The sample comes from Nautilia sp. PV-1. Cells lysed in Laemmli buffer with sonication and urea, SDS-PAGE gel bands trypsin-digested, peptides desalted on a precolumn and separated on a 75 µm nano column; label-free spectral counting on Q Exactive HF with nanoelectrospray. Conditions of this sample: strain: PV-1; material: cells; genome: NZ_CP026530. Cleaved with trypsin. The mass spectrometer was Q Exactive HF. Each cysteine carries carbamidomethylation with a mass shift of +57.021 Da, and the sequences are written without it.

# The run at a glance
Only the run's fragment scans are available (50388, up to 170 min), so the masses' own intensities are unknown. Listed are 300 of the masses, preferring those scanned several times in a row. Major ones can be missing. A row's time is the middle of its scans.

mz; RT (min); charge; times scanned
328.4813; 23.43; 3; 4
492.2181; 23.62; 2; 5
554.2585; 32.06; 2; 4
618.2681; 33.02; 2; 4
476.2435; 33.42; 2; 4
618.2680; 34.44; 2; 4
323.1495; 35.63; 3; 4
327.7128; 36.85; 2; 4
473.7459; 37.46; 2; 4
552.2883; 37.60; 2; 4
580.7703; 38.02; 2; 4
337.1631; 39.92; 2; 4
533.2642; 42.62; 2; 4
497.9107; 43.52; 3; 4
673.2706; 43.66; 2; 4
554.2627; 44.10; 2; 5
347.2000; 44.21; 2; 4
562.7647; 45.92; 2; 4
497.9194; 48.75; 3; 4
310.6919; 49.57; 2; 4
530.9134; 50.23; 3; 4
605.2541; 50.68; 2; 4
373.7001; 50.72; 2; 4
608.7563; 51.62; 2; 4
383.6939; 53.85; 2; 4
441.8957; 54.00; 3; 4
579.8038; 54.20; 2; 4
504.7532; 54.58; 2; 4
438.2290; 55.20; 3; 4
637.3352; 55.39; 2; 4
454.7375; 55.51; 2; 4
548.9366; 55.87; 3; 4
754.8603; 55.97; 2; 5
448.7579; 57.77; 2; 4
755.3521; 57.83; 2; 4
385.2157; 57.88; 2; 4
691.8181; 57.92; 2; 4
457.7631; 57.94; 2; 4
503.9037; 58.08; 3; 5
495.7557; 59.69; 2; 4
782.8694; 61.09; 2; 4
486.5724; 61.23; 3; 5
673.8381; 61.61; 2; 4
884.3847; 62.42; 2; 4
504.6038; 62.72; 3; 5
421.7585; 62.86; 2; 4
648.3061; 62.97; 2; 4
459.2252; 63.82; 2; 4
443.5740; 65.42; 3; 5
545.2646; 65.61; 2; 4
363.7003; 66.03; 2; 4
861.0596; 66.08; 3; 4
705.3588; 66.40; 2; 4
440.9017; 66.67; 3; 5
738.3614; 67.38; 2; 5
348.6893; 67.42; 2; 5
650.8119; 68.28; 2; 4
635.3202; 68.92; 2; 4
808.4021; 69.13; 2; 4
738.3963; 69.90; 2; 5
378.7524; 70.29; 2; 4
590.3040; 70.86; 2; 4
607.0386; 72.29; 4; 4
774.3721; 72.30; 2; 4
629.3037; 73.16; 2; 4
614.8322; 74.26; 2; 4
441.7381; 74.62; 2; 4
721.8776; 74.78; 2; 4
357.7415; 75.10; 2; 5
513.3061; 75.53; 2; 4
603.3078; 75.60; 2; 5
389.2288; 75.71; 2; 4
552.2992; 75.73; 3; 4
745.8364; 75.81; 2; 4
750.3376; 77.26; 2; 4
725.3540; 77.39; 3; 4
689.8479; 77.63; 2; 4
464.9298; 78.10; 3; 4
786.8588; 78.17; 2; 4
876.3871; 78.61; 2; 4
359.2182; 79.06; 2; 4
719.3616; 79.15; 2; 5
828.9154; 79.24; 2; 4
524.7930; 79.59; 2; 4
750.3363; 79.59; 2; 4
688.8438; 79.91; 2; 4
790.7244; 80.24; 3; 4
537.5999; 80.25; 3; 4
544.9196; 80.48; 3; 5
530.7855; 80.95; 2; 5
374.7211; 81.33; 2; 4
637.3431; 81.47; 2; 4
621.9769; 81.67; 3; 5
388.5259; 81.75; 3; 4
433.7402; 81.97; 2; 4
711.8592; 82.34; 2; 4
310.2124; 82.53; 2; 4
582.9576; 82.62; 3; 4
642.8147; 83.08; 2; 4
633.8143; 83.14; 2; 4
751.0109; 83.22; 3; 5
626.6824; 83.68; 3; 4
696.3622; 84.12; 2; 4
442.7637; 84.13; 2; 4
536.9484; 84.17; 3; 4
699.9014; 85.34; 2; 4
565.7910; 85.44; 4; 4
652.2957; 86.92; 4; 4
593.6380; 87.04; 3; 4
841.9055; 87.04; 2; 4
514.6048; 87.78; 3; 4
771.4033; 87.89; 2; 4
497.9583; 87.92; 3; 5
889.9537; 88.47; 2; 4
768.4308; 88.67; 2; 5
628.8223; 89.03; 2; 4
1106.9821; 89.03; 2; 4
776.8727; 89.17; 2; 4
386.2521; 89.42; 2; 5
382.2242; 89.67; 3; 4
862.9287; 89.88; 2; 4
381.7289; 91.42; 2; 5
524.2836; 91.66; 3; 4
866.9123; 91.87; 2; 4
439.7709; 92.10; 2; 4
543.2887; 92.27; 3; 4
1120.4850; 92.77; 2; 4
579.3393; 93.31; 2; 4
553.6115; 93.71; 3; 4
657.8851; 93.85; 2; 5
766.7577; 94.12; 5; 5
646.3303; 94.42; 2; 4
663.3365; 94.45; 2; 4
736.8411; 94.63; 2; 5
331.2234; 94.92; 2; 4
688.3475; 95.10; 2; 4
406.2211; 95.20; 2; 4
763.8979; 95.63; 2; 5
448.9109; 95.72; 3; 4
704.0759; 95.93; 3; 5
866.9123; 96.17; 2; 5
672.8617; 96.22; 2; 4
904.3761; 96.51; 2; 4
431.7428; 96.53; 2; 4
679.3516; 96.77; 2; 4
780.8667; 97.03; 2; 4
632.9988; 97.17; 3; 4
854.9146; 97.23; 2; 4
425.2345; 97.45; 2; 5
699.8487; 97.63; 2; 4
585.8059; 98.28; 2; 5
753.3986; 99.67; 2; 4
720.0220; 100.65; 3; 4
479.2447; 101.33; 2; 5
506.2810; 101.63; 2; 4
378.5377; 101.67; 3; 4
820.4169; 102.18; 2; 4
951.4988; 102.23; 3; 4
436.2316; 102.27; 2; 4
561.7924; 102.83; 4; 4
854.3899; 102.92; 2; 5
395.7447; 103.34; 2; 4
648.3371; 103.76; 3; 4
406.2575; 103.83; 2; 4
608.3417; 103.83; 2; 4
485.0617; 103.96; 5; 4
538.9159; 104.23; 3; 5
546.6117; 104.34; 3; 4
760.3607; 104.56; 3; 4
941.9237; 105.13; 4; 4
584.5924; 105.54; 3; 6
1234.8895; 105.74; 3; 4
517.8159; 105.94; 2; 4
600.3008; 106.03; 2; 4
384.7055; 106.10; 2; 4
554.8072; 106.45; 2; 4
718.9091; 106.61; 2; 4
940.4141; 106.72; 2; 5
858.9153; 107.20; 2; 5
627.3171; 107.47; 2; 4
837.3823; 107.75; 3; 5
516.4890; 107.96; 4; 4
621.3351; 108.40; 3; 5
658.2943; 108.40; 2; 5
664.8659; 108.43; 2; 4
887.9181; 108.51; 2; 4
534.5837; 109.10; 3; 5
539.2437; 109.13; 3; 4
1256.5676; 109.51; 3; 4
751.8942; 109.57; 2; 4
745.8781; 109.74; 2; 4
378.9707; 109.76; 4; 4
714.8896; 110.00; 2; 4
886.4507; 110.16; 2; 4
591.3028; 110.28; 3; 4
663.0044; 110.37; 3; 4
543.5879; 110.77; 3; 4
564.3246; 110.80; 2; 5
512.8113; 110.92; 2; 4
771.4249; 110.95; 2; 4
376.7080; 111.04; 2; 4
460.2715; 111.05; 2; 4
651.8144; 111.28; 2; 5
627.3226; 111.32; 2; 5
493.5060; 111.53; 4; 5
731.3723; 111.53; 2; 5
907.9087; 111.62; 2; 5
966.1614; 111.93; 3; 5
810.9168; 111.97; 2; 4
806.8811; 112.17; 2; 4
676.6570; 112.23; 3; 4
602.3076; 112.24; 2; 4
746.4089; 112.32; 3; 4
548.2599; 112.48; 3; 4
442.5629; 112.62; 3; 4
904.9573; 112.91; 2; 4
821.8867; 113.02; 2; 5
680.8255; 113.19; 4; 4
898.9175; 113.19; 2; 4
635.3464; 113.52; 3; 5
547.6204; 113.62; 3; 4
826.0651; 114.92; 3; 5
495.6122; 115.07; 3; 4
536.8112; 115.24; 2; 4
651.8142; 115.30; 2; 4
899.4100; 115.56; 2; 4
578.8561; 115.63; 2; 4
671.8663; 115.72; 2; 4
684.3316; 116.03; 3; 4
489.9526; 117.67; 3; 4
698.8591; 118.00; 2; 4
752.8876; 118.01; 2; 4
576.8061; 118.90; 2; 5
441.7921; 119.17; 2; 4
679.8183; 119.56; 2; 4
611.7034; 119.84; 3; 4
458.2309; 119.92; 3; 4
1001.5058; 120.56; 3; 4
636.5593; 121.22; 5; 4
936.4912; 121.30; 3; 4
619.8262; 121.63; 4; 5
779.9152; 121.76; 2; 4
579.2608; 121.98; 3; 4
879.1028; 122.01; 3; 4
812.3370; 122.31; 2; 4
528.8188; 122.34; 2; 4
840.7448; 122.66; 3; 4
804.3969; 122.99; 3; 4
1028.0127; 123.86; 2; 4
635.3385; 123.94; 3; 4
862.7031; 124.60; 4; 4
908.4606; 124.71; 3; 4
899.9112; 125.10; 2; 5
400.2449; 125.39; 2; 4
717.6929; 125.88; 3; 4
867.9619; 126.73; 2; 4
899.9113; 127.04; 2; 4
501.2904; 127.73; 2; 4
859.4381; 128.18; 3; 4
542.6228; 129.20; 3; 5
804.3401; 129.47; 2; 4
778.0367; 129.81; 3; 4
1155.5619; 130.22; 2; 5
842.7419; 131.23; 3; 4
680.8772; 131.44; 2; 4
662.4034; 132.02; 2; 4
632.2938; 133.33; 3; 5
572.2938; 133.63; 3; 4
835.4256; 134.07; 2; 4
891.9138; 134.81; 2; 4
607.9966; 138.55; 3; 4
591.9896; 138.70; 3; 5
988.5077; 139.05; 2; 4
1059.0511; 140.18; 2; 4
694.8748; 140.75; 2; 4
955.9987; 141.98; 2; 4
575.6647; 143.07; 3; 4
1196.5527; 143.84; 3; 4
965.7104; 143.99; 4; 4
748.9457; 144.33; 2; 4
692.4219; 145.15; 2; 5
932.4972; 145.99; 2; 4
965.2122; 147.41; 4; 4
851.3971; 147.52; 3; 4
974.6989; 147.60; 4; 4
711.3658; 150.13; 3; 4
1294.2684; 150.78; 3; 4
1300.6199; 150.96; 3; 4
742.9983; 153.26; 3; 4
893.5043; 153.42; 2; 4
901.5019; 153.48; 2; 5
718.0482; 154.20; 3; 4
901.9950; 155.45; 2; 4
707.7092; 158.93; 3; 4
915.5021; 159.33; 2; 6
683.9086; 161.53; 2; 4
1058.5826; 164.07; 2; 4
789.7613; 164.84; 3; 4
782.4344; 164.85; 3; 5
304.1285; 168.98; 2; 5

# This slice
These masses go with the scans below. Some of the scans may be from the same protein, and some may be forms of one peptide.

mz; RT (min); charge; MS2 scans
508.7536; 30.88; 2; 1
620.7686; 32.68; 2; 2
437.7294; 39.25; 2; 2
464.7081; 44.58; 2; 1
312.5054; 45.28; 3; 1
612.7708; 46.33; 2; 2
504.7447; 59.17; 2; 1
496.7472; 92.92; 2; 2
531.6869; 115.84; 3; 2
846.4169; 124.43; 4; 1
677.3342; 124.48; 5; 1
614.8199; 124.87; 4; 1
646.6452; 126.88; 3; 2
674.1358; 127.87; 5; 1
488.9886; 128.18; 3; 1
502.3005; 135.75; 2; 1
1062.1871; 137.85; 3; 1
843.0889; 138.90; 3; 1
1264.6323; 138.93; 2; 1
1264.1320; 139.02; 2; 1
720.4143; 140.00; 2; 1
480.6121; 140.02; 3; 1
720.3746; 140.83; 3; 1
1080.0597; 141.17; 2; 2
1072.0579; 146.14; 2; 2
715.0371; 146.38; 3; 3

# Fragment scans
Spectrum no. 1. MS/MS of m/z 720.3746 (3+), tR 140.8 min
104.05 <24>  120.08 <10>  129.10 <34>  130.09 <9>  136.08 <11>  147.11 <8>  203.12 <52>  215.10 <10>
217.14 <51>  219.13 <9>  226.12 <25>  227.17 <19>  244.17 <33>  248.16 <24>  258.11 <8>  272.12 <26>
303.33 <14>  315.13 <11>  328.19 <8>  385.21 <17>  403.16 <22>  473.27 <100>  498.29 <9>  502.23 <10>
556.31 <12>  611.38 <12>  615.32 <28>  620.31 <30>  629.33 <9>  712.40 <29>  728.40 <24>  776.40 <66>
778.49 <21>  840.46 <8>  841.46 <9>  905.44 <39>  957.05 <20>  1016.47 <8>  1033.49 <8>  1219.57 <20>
Top hit: MVDGVLLLVDAQEGVM[Oxidation]PQTK [0.99]
What each peak is: 473.27 is y4; 776.40 is y7; 203.12 is a2; 905.44 is y8; 129.10 is y1-H2O; 620.31 is y5; 712.40 is y7-CH4SO; 615.32 is b6; 272.12 is internal-VDG; 226.12 is internal-PQ; 728.40 is b7; 248.16 is y2; 104.05 is imm(M); 403.16 is b4; 1219.57 is y11; 227.17 is internal-LL; 385.21 is internal-DGVL; 556.31 is y5-CH4SO; 315.13 is internal-DAQ; 215.10 is internal-VD; 502.23 is b5; 130.09 is y1-NH3; 1033.49 is y9; 1016.47 is y9-NH3; 258.11 is internal-QE; 328.19 is internal-LVD; 147.11 is y1

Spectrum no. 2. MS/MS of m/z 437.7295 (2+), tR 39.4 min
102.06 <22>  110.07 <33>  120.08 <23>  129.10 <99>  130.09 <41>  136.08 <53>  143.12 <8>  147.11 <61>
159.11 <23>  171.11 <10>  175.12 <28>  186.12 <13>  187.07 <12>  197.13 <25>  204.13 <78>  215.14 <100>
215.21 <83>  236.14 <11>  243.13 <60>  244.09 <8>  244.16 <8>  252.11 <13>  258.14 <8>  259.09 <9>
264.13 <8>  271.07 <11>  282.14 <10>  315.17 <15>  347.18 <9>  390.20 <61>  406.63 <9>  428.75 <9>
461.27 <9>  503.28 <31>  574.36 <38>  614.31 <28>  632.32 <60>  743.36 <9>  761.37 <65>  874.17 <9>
Top hit: IEELGEGK [0.99]
What each peak is: 215.14 is a2; 129.10 is y1-H2O; 204.13 is y2; 761.37 is y7; 147.11 is y1; 390.20 is y4; 243.13 is b2; 632.32 is y6; 130.09 is y1-NH3; 503.28 is y5; 614.31 is y6-H2O; 102.06 is imm(E); 315.17 is y3-H2O; 186.12 is y2-H2O; 187.07 is internal-GE; 171.11 is internal-LG; 743.36 is y7-H2O; 259.09 is internal-EE; 143.12 is internal-LG-CO; 244.09 is internal-GEG

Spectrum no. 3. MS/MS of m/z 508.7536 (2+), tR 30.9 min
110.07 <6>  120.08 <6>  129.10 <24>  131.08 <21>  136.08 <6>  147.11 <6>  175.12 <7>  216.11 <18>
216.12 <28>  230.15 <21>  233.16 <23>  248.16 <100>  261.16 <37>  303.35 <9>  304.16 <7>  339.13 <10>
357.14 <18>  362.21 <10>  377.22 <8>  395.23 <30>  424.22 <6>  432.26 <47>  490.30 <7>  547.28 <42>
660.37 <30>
Top hit: [Gln->pyro-Glu]-QSGTLDERK [0.85]
What each peak is: 432.26 is y3; 547.28 is y4; 660.37 is y5; 129.10 is y1-H2O; 357.14 is b4; 339.13 is b4-H2O; 147.11 is y1

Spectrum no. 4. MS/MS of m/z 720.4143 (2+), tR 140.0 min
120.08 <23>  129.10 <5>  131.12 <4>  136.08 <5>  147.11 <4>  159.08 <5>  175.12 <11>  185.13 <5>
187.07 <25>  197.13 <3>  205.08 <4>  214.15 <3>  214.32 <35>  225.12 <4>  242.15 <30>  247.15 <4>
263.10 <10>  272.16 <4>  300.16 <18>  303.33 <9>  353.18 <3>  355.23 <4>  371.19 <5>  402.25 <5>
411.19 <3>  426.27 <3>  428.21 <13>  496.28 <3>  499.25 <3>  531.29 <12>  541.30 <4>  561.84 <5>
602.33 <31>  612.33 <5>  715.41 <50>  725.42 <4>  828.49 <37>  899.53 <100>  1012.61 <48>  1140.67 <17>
Top hit: GELQIAILAENLR [0.99]
What each peak is: 899.53 is y8; 715.41 is y6; 1012.61 is y9; 828.49 is y7; 602.33 is y5; 242.15 is internal-LQ; 187.07 is b2; 300.16 is b3; 1140.67 is y10; 428.21 is b4; 531.29 is y4; 175.12 is y1; 371.19 is internal-ELQ; 402.25 is y3; 159.08 is a2; 612.33 is b6; 561.84 is y10-H2O^2; 185.13 is internal-IA; 272.16 is a3; 725.42 is b7; 541.30 is b5; 355.23 is internal-LQI; 426.27 is internal-LQIA; 353.18 is internal-ELQ-H2O; 411.19 is b4-NH3; 214.15 is internal-LQ-CO

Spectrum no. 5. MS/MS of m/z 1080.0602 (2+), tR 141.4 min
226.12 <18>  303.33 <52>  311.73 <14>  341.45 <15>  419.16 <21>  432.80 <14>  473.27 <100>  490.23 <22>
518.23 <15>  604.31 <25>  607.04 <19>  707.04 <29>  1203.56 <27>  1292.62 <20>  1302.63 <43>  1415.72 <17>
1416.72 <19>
Top hit: M[Oxidation]VDGVLLLVDAQEGVMPQTK [0.90]
What each peak is: 473.27 is y4; 1302.63 is y12; 1203.56 is y11; 604.31 is y5; 490.23 is a5; 419.16 is b4; 1416.72 is y13 isotope; 226.12 is internal-PQ; 1415.72 is y13; 518.23 is b5

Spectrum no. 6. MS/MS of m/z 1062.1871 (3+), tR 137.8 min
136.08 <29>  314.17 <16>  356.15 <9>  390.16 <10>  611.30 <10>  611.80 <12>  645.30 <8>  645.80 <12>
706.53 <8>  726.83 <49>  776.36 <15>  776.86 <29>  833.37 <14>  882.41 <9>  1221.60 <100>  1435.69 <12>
Top hit: EEN[Deamidated]GVKLEPYEYVVVDVPEEYSGAVIEK [0.50]
What each peak is: 1221.60 is y11; 726.83 is b12^2; 136.08 is imm(Y); 314.17 is internal-VVD; 776.36 is b13^2; 645.80 is b11^2 isotope; 611.80 is y11^2 isotope; 1435.69 is y13; 390.16 is internal-EPY; 611.30 is y11^2; 356.15 is internal-PEE; 882.41 is b8-H2O; 645.30 is b11^2

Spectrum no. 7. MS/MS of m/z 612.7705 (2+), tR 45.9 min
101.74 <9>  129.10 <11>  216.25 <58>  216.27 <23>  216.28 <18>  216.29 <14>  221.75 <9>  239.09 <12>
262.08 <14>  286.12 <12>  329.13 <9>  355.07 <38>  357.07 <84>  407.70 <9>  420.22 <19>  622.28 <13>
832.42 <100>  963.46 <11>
Top hit: NM[Oxidation]MPLSDGSTR [0.90]
What each peak is: 832.42 is y8; 420.22 is y4; 262.08 is b2; 622.28 is y6; 963.46 is y9; 329.13 is b3-CH4SO; 407.70 is y8-H2O^2

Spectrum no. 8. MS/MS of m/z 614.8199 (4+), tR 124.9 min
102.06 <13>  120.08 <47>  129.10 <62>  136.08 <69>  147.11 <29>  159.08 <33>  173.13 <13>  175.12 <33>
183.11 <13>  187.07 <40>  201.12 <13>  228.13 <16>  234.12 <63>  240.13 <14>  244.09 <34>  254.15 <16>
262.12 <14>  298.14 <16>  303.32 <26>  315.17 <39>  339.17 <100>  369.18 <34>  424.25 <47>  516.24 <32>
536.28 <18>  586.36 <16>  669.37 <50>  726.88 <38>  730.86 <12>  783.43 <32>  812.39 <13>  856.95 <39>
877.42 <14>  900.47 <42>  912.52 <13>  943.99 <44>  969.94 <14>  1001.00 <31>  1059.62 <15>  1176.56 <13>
Top hit: GEGVLNSSFLDFRPATTKPYTR [0.99]
What each peak is: 136.08 is imm(Y); 669.37 is y11^2; 120.08 is imm(F); 943.99 is y16^2; 900.47 is y15^2; 187.07 is b2; 856.95 is y14^2; 315.17 is internal-LNS; 726.88 is y12^2; 244.09 is b3; 159.08 is a2; 175.12 is y1; 783.43 is y13^2; 1001.00 is y17^2; 536.28 is y4; 228.13 is internal-LN; 102.06 is imm(E)

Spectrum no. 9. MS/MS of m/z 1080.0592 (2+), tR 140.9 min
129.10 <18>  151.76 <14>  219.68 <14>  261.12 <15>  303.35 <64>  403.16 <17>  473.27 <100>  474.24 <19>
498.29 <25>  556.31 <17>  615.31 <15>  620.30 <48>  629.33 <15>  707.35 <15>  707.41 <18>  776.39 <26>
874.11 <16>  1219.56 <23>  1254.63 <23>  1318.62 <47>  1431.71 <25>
The same neutral mass as scan 1, in a different charge state and at about the same time. Recurring here: scan 1's b4, b6, y4, y5, y7 and y11.
Top hit: MVDGVLLLVDAQEGVM[Oxidation]PQTK [0.90]
What each peak is: 473.27 is y4; 620.30 is y5; 1318.62 is y12; 776.39 is y7; 1431.71 is y13; 1254.63 is y12-CH4SO; 1219.56 is y11; 129.10 is y1-H2O; 403.16 is b4; 556.31 is y5-CH4SO; 615.31 is b6; 707.35 is y13-H2O^2

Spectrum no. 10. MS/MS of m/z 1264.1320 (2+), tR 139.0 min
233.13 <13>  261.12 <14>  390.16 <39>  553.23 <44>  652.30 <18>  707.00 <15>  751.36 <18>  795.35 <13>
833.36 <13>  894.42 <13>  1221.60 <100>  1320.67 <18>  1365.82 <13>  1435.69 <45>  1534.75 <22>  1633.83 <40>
Top hit: LEPYEYVVVDVPEEYSGAVIEK [0.90]
What each peak is: 1221.60 is y11; 1435.69 is y13; 553.23 is internal-PYEY; 1633.83 is y15; 390.16 is internal-EPY; 1534.75 is y14; 652.30 is internal-PYEYV; 1320.67 is y12; 751.36 is internal-PYEYVV; 261.12 is internal-PY; 233.13 is internal-PY-CO; 894.42 is b7; 795.35 is b6

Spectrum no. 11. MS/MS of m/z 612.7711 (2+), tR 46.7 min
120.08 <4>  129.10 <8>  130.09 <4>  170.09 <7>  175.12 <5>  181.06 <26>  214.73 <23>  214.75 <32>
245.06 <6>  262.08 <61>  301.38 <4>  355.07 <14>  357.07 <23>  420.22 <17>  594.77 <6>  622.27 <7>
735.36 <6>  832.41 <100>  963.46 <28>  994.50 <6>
The same precursor as scan 7. Shared peaks include that scan's b2, y4, y6, y8 and y9.
Top hit: NM[Oxidation]MPLSDGSTR [0.99]
What each peak is: 832.41 is y8; 262.08 is b2; 963.46 is y9; 420.22 is y4; 622.27 is y6; 245.06 is b2-NH3; 735.36 is y7; 175.12 is y1

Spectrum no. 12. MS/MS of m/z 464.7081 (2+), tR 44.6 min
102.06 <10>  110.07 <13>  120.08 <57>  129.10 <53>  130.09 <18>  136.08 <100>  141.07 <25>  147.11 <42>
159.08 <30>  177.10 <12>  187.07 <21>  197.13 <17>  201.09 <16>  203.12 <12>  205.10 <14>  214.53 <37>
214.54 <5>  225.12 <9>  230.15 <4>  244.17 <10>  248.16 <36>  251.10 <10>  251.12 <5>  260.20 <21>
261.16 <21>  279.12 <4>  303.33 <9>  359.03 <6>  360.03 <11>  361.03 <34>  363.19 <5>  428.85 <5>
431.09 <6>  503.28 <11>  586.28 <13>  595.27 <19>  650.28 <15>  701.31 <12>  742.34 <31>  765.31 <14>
Top hit: GEFMTDTK [0.90]
What each peak is: 120.08 is imm(F); 129.10 is y1-H2O; 147.11 is y1; 248.16 is y2; 742.34 is y6; 159.08 is a2; 187.07 is b2; 595.27 is y5; 130.09 is y1-NH3; 102.06 is imm(E); 363.19 is y3; 230.15 is y2-H2O

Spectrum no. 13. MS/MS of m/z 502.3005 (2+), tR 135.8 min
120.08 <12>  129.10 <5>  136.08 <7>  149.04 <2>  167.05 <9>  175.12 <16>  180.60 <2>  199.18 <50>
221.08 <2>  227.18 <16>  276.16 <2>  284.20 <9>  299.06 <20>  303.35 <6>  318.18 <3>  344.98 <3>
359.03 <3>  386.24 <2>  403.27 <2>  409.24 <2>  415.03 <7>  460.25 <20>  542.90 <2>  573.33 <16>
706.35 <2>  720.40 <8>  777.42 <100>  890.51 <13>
Top hit: LLGFLGLDR [0.99]
What each peak is: 777.42 is y7; 199.18 is a2; 460.25 is y4; 175.12 is y1; 573.33 is y5; 227.18 is b2; 890.51 is y8; 120.08 is imm(F); 284.20 is b3; 720.40 is y6; 318.18 is internal-LGF

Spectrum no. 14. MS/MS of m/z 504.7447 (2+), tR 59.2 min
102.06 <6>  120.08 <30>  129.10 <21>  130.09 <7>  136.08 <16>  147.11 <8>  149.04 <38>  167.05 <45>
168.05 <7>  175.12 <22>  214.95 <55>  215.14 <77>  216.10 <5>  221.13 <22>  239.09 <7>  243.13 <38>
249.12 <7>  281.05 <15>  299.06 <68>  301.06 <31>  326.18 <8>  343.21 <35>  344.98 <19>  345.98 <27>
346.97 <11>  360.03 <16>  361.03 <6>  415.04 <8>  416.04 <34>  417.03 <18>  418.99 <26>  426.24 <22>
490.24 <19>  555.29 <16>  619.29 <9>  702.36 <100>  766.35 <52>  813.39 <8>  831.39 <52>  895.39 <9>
Top hit: IEFEM[Oxidation]PAR [0.99]
What each peak is: 702.36 is y6-CH4SO; 215.14 is a2; 766.35 is y6; 831.39 is y7-CH4SO; 243.13 is b2; 343.21 is y3; 120.08 is imm(F); 426.24 is y4-CH4SO; 175.12 is y1; 490.24 is y4; 555.29 is y5-CH4SO; 895.39 is y7; 619.29 is y5; 326.18 is y3-NH3; 102.06 is imm(E)

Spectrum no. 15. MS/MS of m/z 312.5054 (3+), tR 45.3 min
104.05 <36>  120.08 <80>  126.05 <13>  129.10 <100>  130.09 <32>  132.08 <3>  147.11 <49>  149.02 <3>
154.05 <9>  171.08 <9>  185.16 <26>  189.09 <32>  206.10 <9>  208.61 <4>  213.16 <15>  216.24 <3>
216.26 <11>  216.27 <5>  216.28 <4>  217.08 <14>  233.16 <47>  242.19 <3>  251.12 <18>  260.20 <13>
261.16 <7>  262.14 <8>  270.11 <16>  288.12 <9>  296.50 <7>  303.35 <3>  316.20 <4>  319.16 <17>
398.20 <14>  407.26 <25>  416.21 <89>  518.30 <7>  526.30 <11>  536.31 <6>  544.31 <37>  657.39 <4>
Top hit: MFIKPGDK [0.99]
What each peak is: 129.10 is y1-H2O; 416.21 is y4; 120.08 is imm(F); 147.11 is y1; 233.16 is internal-FI-CO; 544.31 is y5; 104.05 is imm(M); 130.09 is y1-NH3; 251.12 is a2; 319.16 is y3; 270.11 is internal-PGD; 398.20 is y4-H2O; 526.30 is y5-H2O; 262.14 is y2; 261.16 is internal-FI; 208.61 is y4^2; 657.39 is y6; 242.19 is internal-IK

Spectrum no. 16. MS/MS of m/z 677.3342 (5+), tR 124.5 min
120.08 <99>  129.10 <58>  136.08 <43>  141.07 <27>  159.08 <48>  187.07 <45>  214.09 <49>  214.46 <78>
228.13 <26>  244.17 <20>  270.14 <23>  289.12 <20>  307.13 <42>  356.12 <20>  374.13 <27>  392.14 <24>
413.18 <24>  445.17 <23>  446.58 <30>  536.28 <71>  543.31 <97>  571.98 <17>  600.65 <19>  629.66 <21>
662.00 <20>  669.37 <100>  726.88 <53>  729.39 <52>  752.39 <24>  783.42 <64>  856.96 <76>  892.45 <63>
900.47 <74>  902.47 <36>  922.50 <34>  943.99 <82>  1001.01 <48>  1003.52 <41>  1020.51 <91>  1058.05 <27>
Top hit: GEFM[Oxidation]TDTKGEGVLNSSFLDFRPATTKPYTR selected as M+1 [0.90]
What each peak is: 669.37 is y11^2; 120.08 is imm(F); 943.99 is y16^2; 856.96 is y14^2; 900.47 is y15^2; 536.28 is y4; 783.42 is y13^2; 726.88 is y12^2; 1001.01 is y17^2; 159.08 is a2; 187.07 is b2; 136.08 is imm(Y); 446.58 is y11^3; 228.13 is internal-LN; 270.14 is internal-PAT; 629.66 is y16^3; 600.65 is y15^3

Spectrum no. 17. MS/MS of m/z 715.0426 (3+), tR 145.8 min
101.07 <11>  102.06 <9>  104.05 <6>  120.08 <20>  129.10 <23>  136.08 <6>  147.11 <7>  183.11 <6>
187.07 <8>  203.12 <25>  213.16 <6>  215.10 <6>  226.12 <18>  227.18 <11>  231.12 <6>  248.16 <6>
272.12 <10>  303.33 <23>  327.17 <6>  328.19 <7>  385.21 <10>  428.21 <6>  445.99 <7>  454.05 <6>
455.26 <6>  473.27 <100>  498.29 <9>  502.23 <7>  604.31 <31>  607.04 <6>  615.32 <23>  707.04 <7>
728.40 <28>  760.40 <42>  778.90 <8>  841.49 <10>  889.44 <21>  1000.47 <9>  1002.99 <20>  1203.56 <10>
Compared with scan 1, the neutral mass is about 16.00 Da lighter. The peaks in common include that scan's b5, b6, b7, y1, y2 and y4. Shifted by that mass: scan 1's y5 to 604.31, y7 to 760.40, y8 to 889.44, y11 to 1203.56.
Top hit: MVDGVLLLVDAQEGVMPQTK [0.99]
What each peak is: 473.27 is y4; 760.40 is y7; 604.31 is y5; 728.40 is b7; 203.12 is a2; 129.10 is y1-H2O; 615.32 is b6; 889.44 is y8; 226.12 is internal-PQ; 227.18 is internal-LL; 101.07 is imm(Q); 272.12 is internal-VDG; 385.21 is internal-DGVL; 841.49 is b8; 1203.56 is y11; 102.06 is imm(E); 1000.47 is y9-NH3; 187.07 is internal-DA; 502.23 is b5; 328.19 is internal-LVD; 147.11 is y1; 455.26 is y4-H2O; 248.16 is y2; 231.12 is b2; 327.17 is internal-PQT; 215.10 is internal-VD; 213.16 is internal-VL; 104.05 is imm(M)

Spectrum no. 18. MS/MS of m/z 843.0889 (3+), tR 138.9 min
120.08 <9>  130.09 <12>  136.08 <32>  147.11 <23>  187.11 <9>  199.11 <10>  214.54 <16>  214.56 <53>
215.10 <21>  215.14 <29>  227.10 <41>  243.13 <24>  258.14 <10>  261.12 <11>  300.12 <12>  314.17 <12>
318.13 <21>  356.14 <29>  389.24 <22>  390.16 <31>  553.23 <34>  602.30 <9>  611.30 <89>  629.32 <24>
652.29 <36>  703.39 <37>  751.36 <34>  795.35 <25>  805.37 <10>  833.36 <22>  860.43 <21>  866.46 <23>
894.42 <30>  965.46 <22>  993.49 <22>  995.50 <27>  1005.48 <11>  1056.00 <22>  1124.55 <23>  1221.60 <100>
Same neutral mass as scan 10, in a different charge state and at about the same time. Recurring here: scan 10's b6, b7 and y11.
Top hit: LEPYEYVVVDVPEEYSGAVIEK [0.99]
What each peak is: 1221.60 is y11; 611.30 is y11^2; 227.10 is internal-EP; 703.39 is y7; 652.29 is internal-PYEYV; 751.36 is internal-PYEYVV; 553.23 is internal-PYEY; 136.08 is imm(Y); 390.16 is internal-EPY; 894.42 is b7; 356.14 is internal-PEE; 215.14 is a2; 995.50 is y9; 795.35 is b6; 243.13 is b2; 866.46 is y8; 147.11 is y1; 1124.55 is y10; 993.49 is b8; 389.24 is y3; 215.10 is internal-VD; 314.17 is internal-VVD; 130.09 is y1-NH3; 261.12 is internal-PY; 258.14 is y2-H2O; 199.11 is internal-EP-CO; 602.30 is y11-H2O^2; 187.11 is internal-VD-CO

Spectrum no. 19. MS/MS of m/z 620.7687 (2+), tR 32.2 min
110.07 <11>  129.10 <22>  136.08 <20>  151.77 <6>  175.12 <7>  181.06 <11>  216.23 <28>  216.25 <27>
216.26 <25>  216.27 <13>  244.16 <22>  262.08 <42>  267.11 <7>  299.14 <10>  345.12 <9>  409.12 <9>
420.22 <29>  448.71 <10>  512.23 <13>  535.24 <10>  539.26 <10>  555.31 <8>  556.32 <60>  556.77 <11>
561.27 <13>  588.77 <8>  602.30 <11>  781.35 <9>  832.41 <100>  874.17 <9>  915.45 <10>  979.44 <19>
Compared with scan 11, the neutral mass is about 16.00 Da heavier. Recurring here: scan 11's b2, y1, y4 and y8. Moved by the same mass: that scan's y9 to 979.44.
Top hit: NM[Oxidation]M[Oxidation]PLSDGSTR [0.99]
What each peak is: 832.41 is y8; 262.08 is b2; 420.22 is y4; 979.44 is y9; 915.45 is y9-CH4SO; 535.24 is y5; 409.12 is b3; 345.12 is b3-CH4SO; 588.77 is precursor-CH4SO^2; 175.12 is y1

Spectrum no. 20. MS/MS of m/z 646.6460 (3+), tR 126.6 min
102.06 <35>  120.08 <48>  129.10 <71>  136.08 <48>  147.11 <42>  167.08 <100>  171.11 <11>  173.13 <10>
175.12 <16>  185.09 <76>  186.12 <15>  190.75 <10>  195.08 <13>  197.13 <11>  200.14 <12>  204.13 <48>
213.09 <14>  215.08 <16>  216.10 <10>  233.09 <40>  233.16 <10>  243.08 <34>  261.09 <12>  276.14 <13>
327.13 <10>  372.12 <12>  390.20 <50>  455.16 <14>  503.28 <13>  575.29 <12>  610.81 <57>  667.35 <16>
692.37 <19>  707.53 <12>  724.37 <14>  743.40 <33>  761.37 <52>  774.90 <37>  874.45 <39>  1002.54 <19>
Relative to scan 2, the neutral mass is about 1063.47 Da heavier. Recurring here: scan 2's y1, y2, y4, y5 and y7.
Top hit: EMETNIAM[Oxidation]KIEELGEGK [0.99]
What each peak is: 129.10 is y1-H2O; 610.81 is y11^2; 761.37 is y7; 390.20 is y4; 204.13 is y2; 147.11 is y1; 233.09 is a2; 874.45 is y8; 774.90 is y14^2; 102.06 is a1; 243.08 is b2-H2O; 692.37 is y13-CH4SO^2; 1002.54 is y9; 667.35 is y12^2; 186.12 is y2-H2O; 724.37 is y13^2; 503.28 is y5; 276.14 is internal-M[Oxidation]K; 261.09 is b2; 372.12 is b3-H2O; 575.29 is y10^2; 171.11 is internal-LG; 216.10 is internal-TN

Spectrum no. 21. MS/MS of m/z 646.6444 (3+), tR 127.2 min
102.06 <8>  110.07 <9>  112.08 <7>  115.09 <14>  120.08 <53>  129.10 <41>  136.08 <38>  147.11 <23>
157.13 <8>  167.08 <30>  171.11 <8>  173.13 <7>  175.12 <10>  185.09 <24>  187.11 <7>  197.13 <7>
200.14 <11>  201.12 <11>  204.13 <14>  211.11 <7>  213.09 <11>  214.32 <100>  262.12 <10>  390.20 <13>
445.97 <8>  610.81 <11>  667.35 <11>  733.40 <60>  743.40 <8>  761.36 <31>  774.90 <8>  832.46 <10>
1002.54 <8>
The same precursor as scan 20. The peaks in common include that scan's y1, y2, y4, y7, y9, y11^2, y12^2 and y14^2.
Top hit: EMETNIAM[Oxidation]KIEELGEGK [0.99]
What each peak is: 129.10 is y1-H2O; 761.36 is y7; 147.11 is y1; 204.13 is y2; 390.20 is y4; 667.35 is y12^2; 610.81 is y11^2; 774.90 is y14^2; 1002.54 is y9; 102.06 is a1; 187.11 is y2-NH3

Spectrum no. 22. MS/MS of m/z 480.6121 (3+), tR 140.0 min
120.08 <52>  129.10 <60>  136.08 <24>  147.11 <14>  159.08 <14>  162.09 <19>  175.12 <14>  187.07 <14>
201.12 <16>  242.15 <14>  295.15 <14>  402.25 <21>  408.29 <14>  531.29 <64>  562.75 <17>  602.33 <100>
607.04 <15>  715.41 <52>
Same neutral mass as scan 4, at another charge and at about the same time. Recurring here: that scan's b2, y1, y3, y4, y5 and y6.
Top hit: GELQIAILAENLR [0.99]
What each peak is: 602.33 is y5; 531.29 is y4; 715.41 is y6; 402.25 is y3; 242.15 is internal-LQ; 187.07 is b2; 159.08 is a2; 175.12 is y1

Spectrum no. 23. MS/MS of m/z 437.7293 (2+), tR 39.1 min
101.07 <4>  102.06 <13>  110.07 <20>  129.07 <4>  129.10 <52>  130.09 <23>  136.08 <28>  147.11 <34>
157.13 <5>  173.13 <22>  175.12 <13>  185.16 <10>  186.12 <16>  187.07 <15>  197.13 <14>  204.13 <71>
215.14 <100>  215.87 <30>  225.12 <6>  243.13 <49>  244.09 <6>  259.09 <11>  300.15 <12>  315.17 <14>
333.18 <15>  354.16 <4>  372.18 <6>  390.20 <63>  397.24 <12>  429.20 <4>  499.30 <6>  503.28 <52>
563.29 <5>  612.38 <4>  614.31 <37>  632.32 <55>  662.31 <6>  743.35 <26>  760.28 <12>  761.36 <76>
The same precursor as scan 2 and at about the same time. Recurring here: scan 2's b2, y1, y2, y4, y5, y6 and y7.
Top hit: IEELGEGK [0.99]
What each peak is: 215.14 is a2; 761.36 is y7; 204.13 is y2; 390.20 is y4; 632.32 is y6; 503.28 is y5; 129.10 is y1-H2O; 243.13 is b2; 614.31 is y6-H2O; 147.11 is y1; 743.35 is y7-H2O; 130.09 is y1-NH3; 186.12 is y2-H2O; 187.07 is internal-GE; 333.18 is y3; 315.17 is y3-H2O; 102.06 is imm(E); 300.15 is internal-ELG; 259.09 is internal-EE; 372.18 is b3; 244.09 is internal-GEG; 225.12 is b2-H2O; 354.16 is b3-H2O; 429.20 is internal-EELG

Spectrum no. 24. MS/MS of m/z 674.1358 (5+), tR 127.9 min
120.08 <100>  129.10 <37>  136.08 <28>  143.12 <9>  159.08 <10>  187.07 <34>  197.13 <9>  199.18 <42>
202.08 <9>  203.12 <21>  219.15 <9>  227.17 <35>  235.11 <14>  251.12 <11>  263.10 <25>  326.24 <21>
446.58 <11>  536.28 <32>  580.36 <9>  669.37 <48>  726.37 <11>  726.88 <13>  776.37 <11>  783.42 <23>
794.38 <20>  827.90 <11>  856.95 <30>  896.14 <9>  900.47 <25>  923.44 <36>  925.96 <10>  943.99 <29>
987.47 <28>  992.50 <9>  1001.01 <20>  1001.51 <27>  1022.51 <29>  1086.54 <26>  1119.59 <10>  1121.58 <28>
Top hit: GEFMTDTKGEGVLNSSFLDFRPATTKPYTR selected as M+1 [0.90]
What each peak is: 120.08 is imm(F); 669.37 is y11^2; 187.07 is b2; 536.28 is y4; 856.95 is y14^2; 943.99 is y16^2; 136.08 is imm(Y); 1001.51 is y17^2 isotope; 900.47 is y15^2; 263.10 is internal-DF; 783.42 is y13^2; 1001.01 is y17^2; 235.11 is internal-SF; 726.88 is y12^2; 446.58 is y11^3; 159.08 is a2; 202.08 is internal-NS; 992.50 is y17-NH3^2

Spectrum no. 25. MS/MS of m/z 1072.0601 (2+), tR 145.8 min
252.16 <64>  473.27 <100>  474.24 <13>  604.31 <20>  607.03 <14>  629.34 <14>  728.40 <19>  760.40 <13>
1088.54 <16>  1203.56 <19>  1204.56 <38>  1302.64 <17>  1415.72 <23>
Same neutral mass as scan 17, in a different charge state and at about the same time. The peaks in common include that scan's b7, y4, y5, y7 and y11.
Top hit: MVDGVLLLVDAQEGVMPQTK [0.90]
What each peak is: 473.27 is y4; 1415.72 is y13; 604.31 is y5; 1203.56 is y11; 728.40 is b7; 1302.64 is y12; 1088.54 is y10; 760.40 is y7

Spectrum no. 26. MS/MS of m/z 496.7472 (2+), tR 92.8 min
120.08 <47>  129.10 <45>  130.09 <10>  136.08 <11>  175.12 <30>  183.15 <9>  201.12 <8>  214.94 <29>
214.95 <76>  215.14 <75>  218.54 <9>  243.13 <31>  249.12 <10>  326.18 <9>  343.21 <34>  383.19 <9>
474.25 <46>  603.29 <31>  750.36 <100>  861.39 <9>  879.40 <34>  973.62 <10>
Relative to scan 14, the neutral mass is about 16.00 Da lighter. Shared peaks include that scan's b2, y1 and y3. Shifted by that mass: that scan's y4 to 474.25, y5 to 603.29, y6 to 750.36, y7 to 879.40.
Top hit: IEFEMPAR [0.99]
What each peak is: 750.36 is y6; 215.14 is a2; 120.08 is imm(F); 474.25 is y4; 343.21 is y3; 879.40 is y7; 603.29 is y5; 243.13 is b2; 175.12 is y1; 326.18 is y3-NH3; 861.39 is y7-H2O

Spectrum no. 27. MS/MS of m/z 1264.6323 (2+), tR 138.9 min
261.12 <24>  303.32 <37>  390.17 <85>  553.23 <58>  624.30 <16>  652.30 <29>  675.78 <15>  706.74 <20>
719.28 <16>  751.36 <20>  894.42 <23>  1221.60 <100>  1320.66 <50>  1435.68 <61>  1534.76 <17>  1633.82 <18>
Top hit: LEPYEYVVVDVPEEYSGAVIEK selected as M+1 [0.60]
What each peak is: 1221.60 is y11; 390.17 is internal-EPY; 1435.68 is y13; 553.23 is internal-PYEY; 1320.66 is y12; 652.30 is internal-PYEYV; 261.12 is internal-PY; 894.42 is b7; 751.36 is internal-PYEYVV; 1633.82 is y15; 1534.76 is y14

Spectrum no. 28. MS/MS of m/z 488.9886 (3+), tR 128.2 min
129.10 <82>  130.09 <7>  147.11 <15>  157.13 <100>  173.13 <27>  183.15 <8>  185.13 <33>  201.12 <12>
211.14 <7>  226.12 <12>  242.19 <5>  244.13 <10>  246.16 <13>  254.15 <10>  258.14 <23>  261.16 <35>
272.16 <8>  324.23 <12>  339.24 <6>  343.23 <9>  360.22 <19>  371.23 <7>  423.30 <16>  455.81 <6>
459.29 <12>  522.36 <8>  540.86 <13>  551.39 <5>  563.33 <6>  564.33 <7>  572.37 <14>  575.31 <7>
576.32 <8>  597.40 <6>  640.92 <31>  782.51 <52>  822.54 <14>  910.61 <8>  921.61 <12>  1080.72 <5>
Top hit: ALSLGLKPILVVNK [0.99]
What each peak is: 157.13 is a2; 129.10 is y1-H2O; 782.51 is y7; 261.16 is y2; 185.13 is b2; 640.92 is y12^2; 173.13 is internal-LS-CO; 258.14 is internal-SLG; 360.22 is y3; 423.30 is internal-PILV; 147.11 is y1; 572.37 is y5; 540.86 is y10^2; 201.12 is internal-LS; 324.23 is internal-PIL; 459.29 is y4; 254.15 is b3-H2O; 244.13 is y2-NH3; 343.23 is y6^2; 272.16 is b3; 910.61 is y8; 183.15 is internal-PI-CO; 522.36 is internal-PILVV; 371.23 is internal-LSLG; 211.14 is internal-PI; 130.09 is y1-NH3; 455.81 is y8^2; 597.40 is y11^2; 339.24 is internal-LKP; 1080.72 is y10; 242.19 is internal-LK

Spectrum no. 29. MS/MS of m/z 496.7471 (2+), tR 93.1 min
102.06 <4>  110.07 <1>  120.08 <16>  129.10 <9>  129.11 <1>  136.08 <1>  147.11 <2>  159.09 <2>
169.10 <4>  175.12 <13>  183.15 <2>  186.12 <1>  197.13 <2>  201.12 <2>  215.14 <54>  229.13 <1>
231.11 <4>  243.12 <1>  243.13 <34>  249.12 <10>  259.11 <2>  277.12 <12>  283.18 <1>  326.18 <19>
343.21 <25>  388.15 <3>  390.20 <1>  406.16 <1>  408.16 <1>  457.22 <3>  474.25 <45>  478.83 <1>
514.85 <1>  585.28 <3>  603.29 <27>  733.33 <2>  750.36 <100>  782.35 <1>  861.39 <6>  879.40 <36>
The same precursor as scan 26 and at about the same time. Shared peaks include scan 26's b2, y1, y3, y4, y5, y6 and y7.
Top hit: IEFEMPAR [0.99]
What each peak is: 750.36 is y6; 215.14 is a2; 474.25 is y4; 879.40 is y7; 243.13 is b2; 603.29 is y5; 343.21 is y3; 326.18 is y3-NH3; 120.08 is imm(F); 175.12 is y1; 277.12 is internal-EF; 249.12 is internal-EF-CO; 861.39 is y7-H2O; 169.10 is internal-PA; 102.06 is imm(E); 585.28 is y5-H2O; 457.22 is y4-NH3; 388.15 is internal-EFE-H2O; 733.33 is y6-NH3; 259.11 is internal-EF-H2O; 406.16 is internal-EFE; 390.20 is b3; 408.16 is internal-FEM; 229.13 is y2-NH3

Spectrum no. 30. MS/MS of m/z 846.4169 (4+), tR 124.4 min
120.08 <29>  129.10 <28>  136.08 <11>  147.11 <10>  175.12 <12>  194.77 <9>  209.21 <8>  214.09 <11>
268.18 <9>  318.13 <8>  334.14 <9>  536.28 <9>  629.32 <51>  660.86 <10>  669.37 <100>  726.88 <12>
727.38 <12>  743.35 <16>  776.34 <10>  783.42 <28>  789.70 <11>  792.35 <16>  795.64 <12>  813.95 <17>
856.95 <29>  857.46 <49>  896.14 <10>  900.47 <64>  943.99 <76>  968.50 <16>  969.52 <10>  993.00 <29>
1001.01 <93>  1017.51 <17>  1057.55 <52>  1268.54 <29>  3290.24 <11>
Top hit: GEFM[Oxidation]TDTKGEGVLNSSFLDFRPATTKPYTR selected as M+1 [0.90]
What each peak is: 669.37 is y11^2; 1001.01 is y17^2; 943.99 is y16^2; 900.47 is y15^2; 1057.55 is y18^2; 857.46 is y14^2 isotope; 856.95 is y14^2; 1268.54 is b12; 120.08 is imm(F); 783.42 is y13^2; 727.38 is y12^2 isotope; 175.12 is y1; 726.88 is y12^2; 136.08 is imm(Y); 660.86 is y11-NH3^2; 536.28 is y4; 334.14 is b3; 318.13 is internal-TDT

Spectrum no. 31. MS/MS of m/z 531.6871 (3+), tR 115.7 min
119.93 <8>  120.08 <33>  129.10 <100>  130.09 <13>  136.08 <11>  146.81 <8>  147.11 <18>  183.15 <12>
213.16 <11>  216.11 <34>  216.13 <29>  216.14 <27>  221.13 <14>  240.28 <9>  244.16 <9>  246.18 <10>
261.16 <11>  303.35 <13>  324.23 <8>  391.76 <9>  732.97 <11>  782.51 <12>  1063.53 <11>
Against scan 28, the neutral mass is about 128.10 Da heavier. Recurring here: that scan's y1, y2 and y7.
Top hit: KALSLGLKPILVVNK [0.90]
What each peak is: 129.10 is y1-H2O; 147.11 is y1; 130.09 is y1-NH3; 782.51 is y7; 261.16 is y2; 732.97 is y14^2; 391.76 is y7^2

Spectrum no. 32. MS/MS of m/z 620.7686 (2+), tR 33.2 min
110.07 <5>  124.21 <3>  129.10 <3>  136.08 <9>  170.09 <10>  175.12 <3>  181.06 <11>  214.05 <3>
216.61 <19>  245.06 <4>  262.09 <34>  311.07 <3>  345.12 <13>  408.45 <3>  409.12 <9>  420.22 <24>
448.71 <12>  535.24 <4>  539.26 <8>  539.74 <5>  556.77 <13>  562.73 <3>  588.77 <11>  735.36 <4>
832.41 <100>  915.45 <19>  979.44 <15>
The same precursor as scan 19. Recurring here: that scan's b2, b3, y1, y4, y5, y8 and y9.
Top hit: NM[Oxidation]M[Oxidation]PLSDGSTR [0.99]
What each peak is: 832.41 is y8; 262.09 is b2; 420.22 is y4; 915.45 is y9-CH4SO; 979.44 is y9; 345.12 is b3-CH4SO; 588.77 is precursor-CH4SO^2; 409.12 is b3; 245.06 is b2-NH3; 535.24 is y5; 735.36 is y7; 175.12 is y1

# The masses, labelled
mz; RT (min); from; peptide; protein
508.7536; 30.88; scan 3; [Gln->pyro-Glu]-QSGTLDERK; typA
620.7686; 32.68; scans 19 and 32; NM[Oxidation]M[Oxidation]PLSDGSTR; typA
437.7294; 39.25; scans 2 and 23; IEELGEGK; typA
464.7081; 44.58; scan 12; GEFMTDTK; typA
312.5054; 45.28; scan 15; MFIKPGDK; typA
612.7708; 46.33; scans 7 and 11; NM[Oxidation]MPLSDGSTR; typA
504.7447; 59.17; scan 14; IEFEM[Oxidation]PAR; typA
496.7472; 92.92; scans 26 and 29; IEFEMPAR; typA
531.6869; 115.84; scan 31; KALSLGLKPILVVNK; typA
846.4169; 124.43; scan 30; GEFM[Oxidation]TDTKGEGVLNSSFLDFRPATTKPYTR selected as M+1; typA
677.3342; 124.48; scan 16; GEFM[Oxidation]TDTKGEGVLNSSFLDFRPATTKPYTR selected as M+1; typA
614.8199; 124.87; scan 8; GEGVLNSSFLDFRPATTKPYTR; typA
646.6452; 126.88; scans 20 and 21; EMETNIAM[Oxidation]KIEELGEGK; typA
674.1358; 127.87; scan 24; GEFMTDTKGEGVLNSSFLDFRPATTKPYTR selected as M+1; typA
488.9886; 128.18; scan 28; ALSLGLKPILVVNK; typA
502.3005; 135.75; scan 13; LLGFLGLDR; typA
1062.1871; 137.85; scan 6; EEN[Deamidated]GVKLEPYEYVVVDVPEEYSGAVIEK (uncertain); typA, if the peptide is right
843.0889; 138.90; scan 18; LEPYEYVVVDVPEEYSGAVIEK; typA
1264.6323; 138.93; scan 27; LEPYEYVVVDVPEEYSGAVIEK selected as M+1 (uncertain); typA, if the peptide is right
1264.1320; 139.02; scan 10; LEPYEYVVVDVPEEYSGAVIEK; typA
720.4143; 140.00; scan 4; GELQIAILAENLR; typA
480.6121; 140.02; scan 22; GELQIAILAENLR; typA
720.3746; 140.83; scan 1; MVDGVLLLVDAQEGVM[Oxidation]PQTK; typA
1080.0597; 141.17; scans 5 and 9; MVDGVLLLVDAQEGVM[Oxidation]PQTK; typA
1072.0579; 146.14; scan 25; MVDGVLLLVDAQEGVMPQTK; typA
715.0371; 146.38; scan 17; MVDGVLLLVDAQEGVMPQTK; typA

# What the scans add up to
- Scans 1, 2, 3, 4, 5, 7, 8, 9, 10, 11, 12, 13, 14, 15, 16, 17, 18, 19, 20, 21, 22, 23, 24, 25, 26, 28, 29, 30, 31 and 32: 15 peptides of Large ribosomal subunit assembly factor BipA (typA, B9L646, Nautilia profundicola). These scans cover residues 27-35, 90-109, 114-128, 253-261, 337-353, 360-372, 395-416, 426-444, 451-480 and 507-514 of its 602 residues. Scans 6 and 27 may belong here too.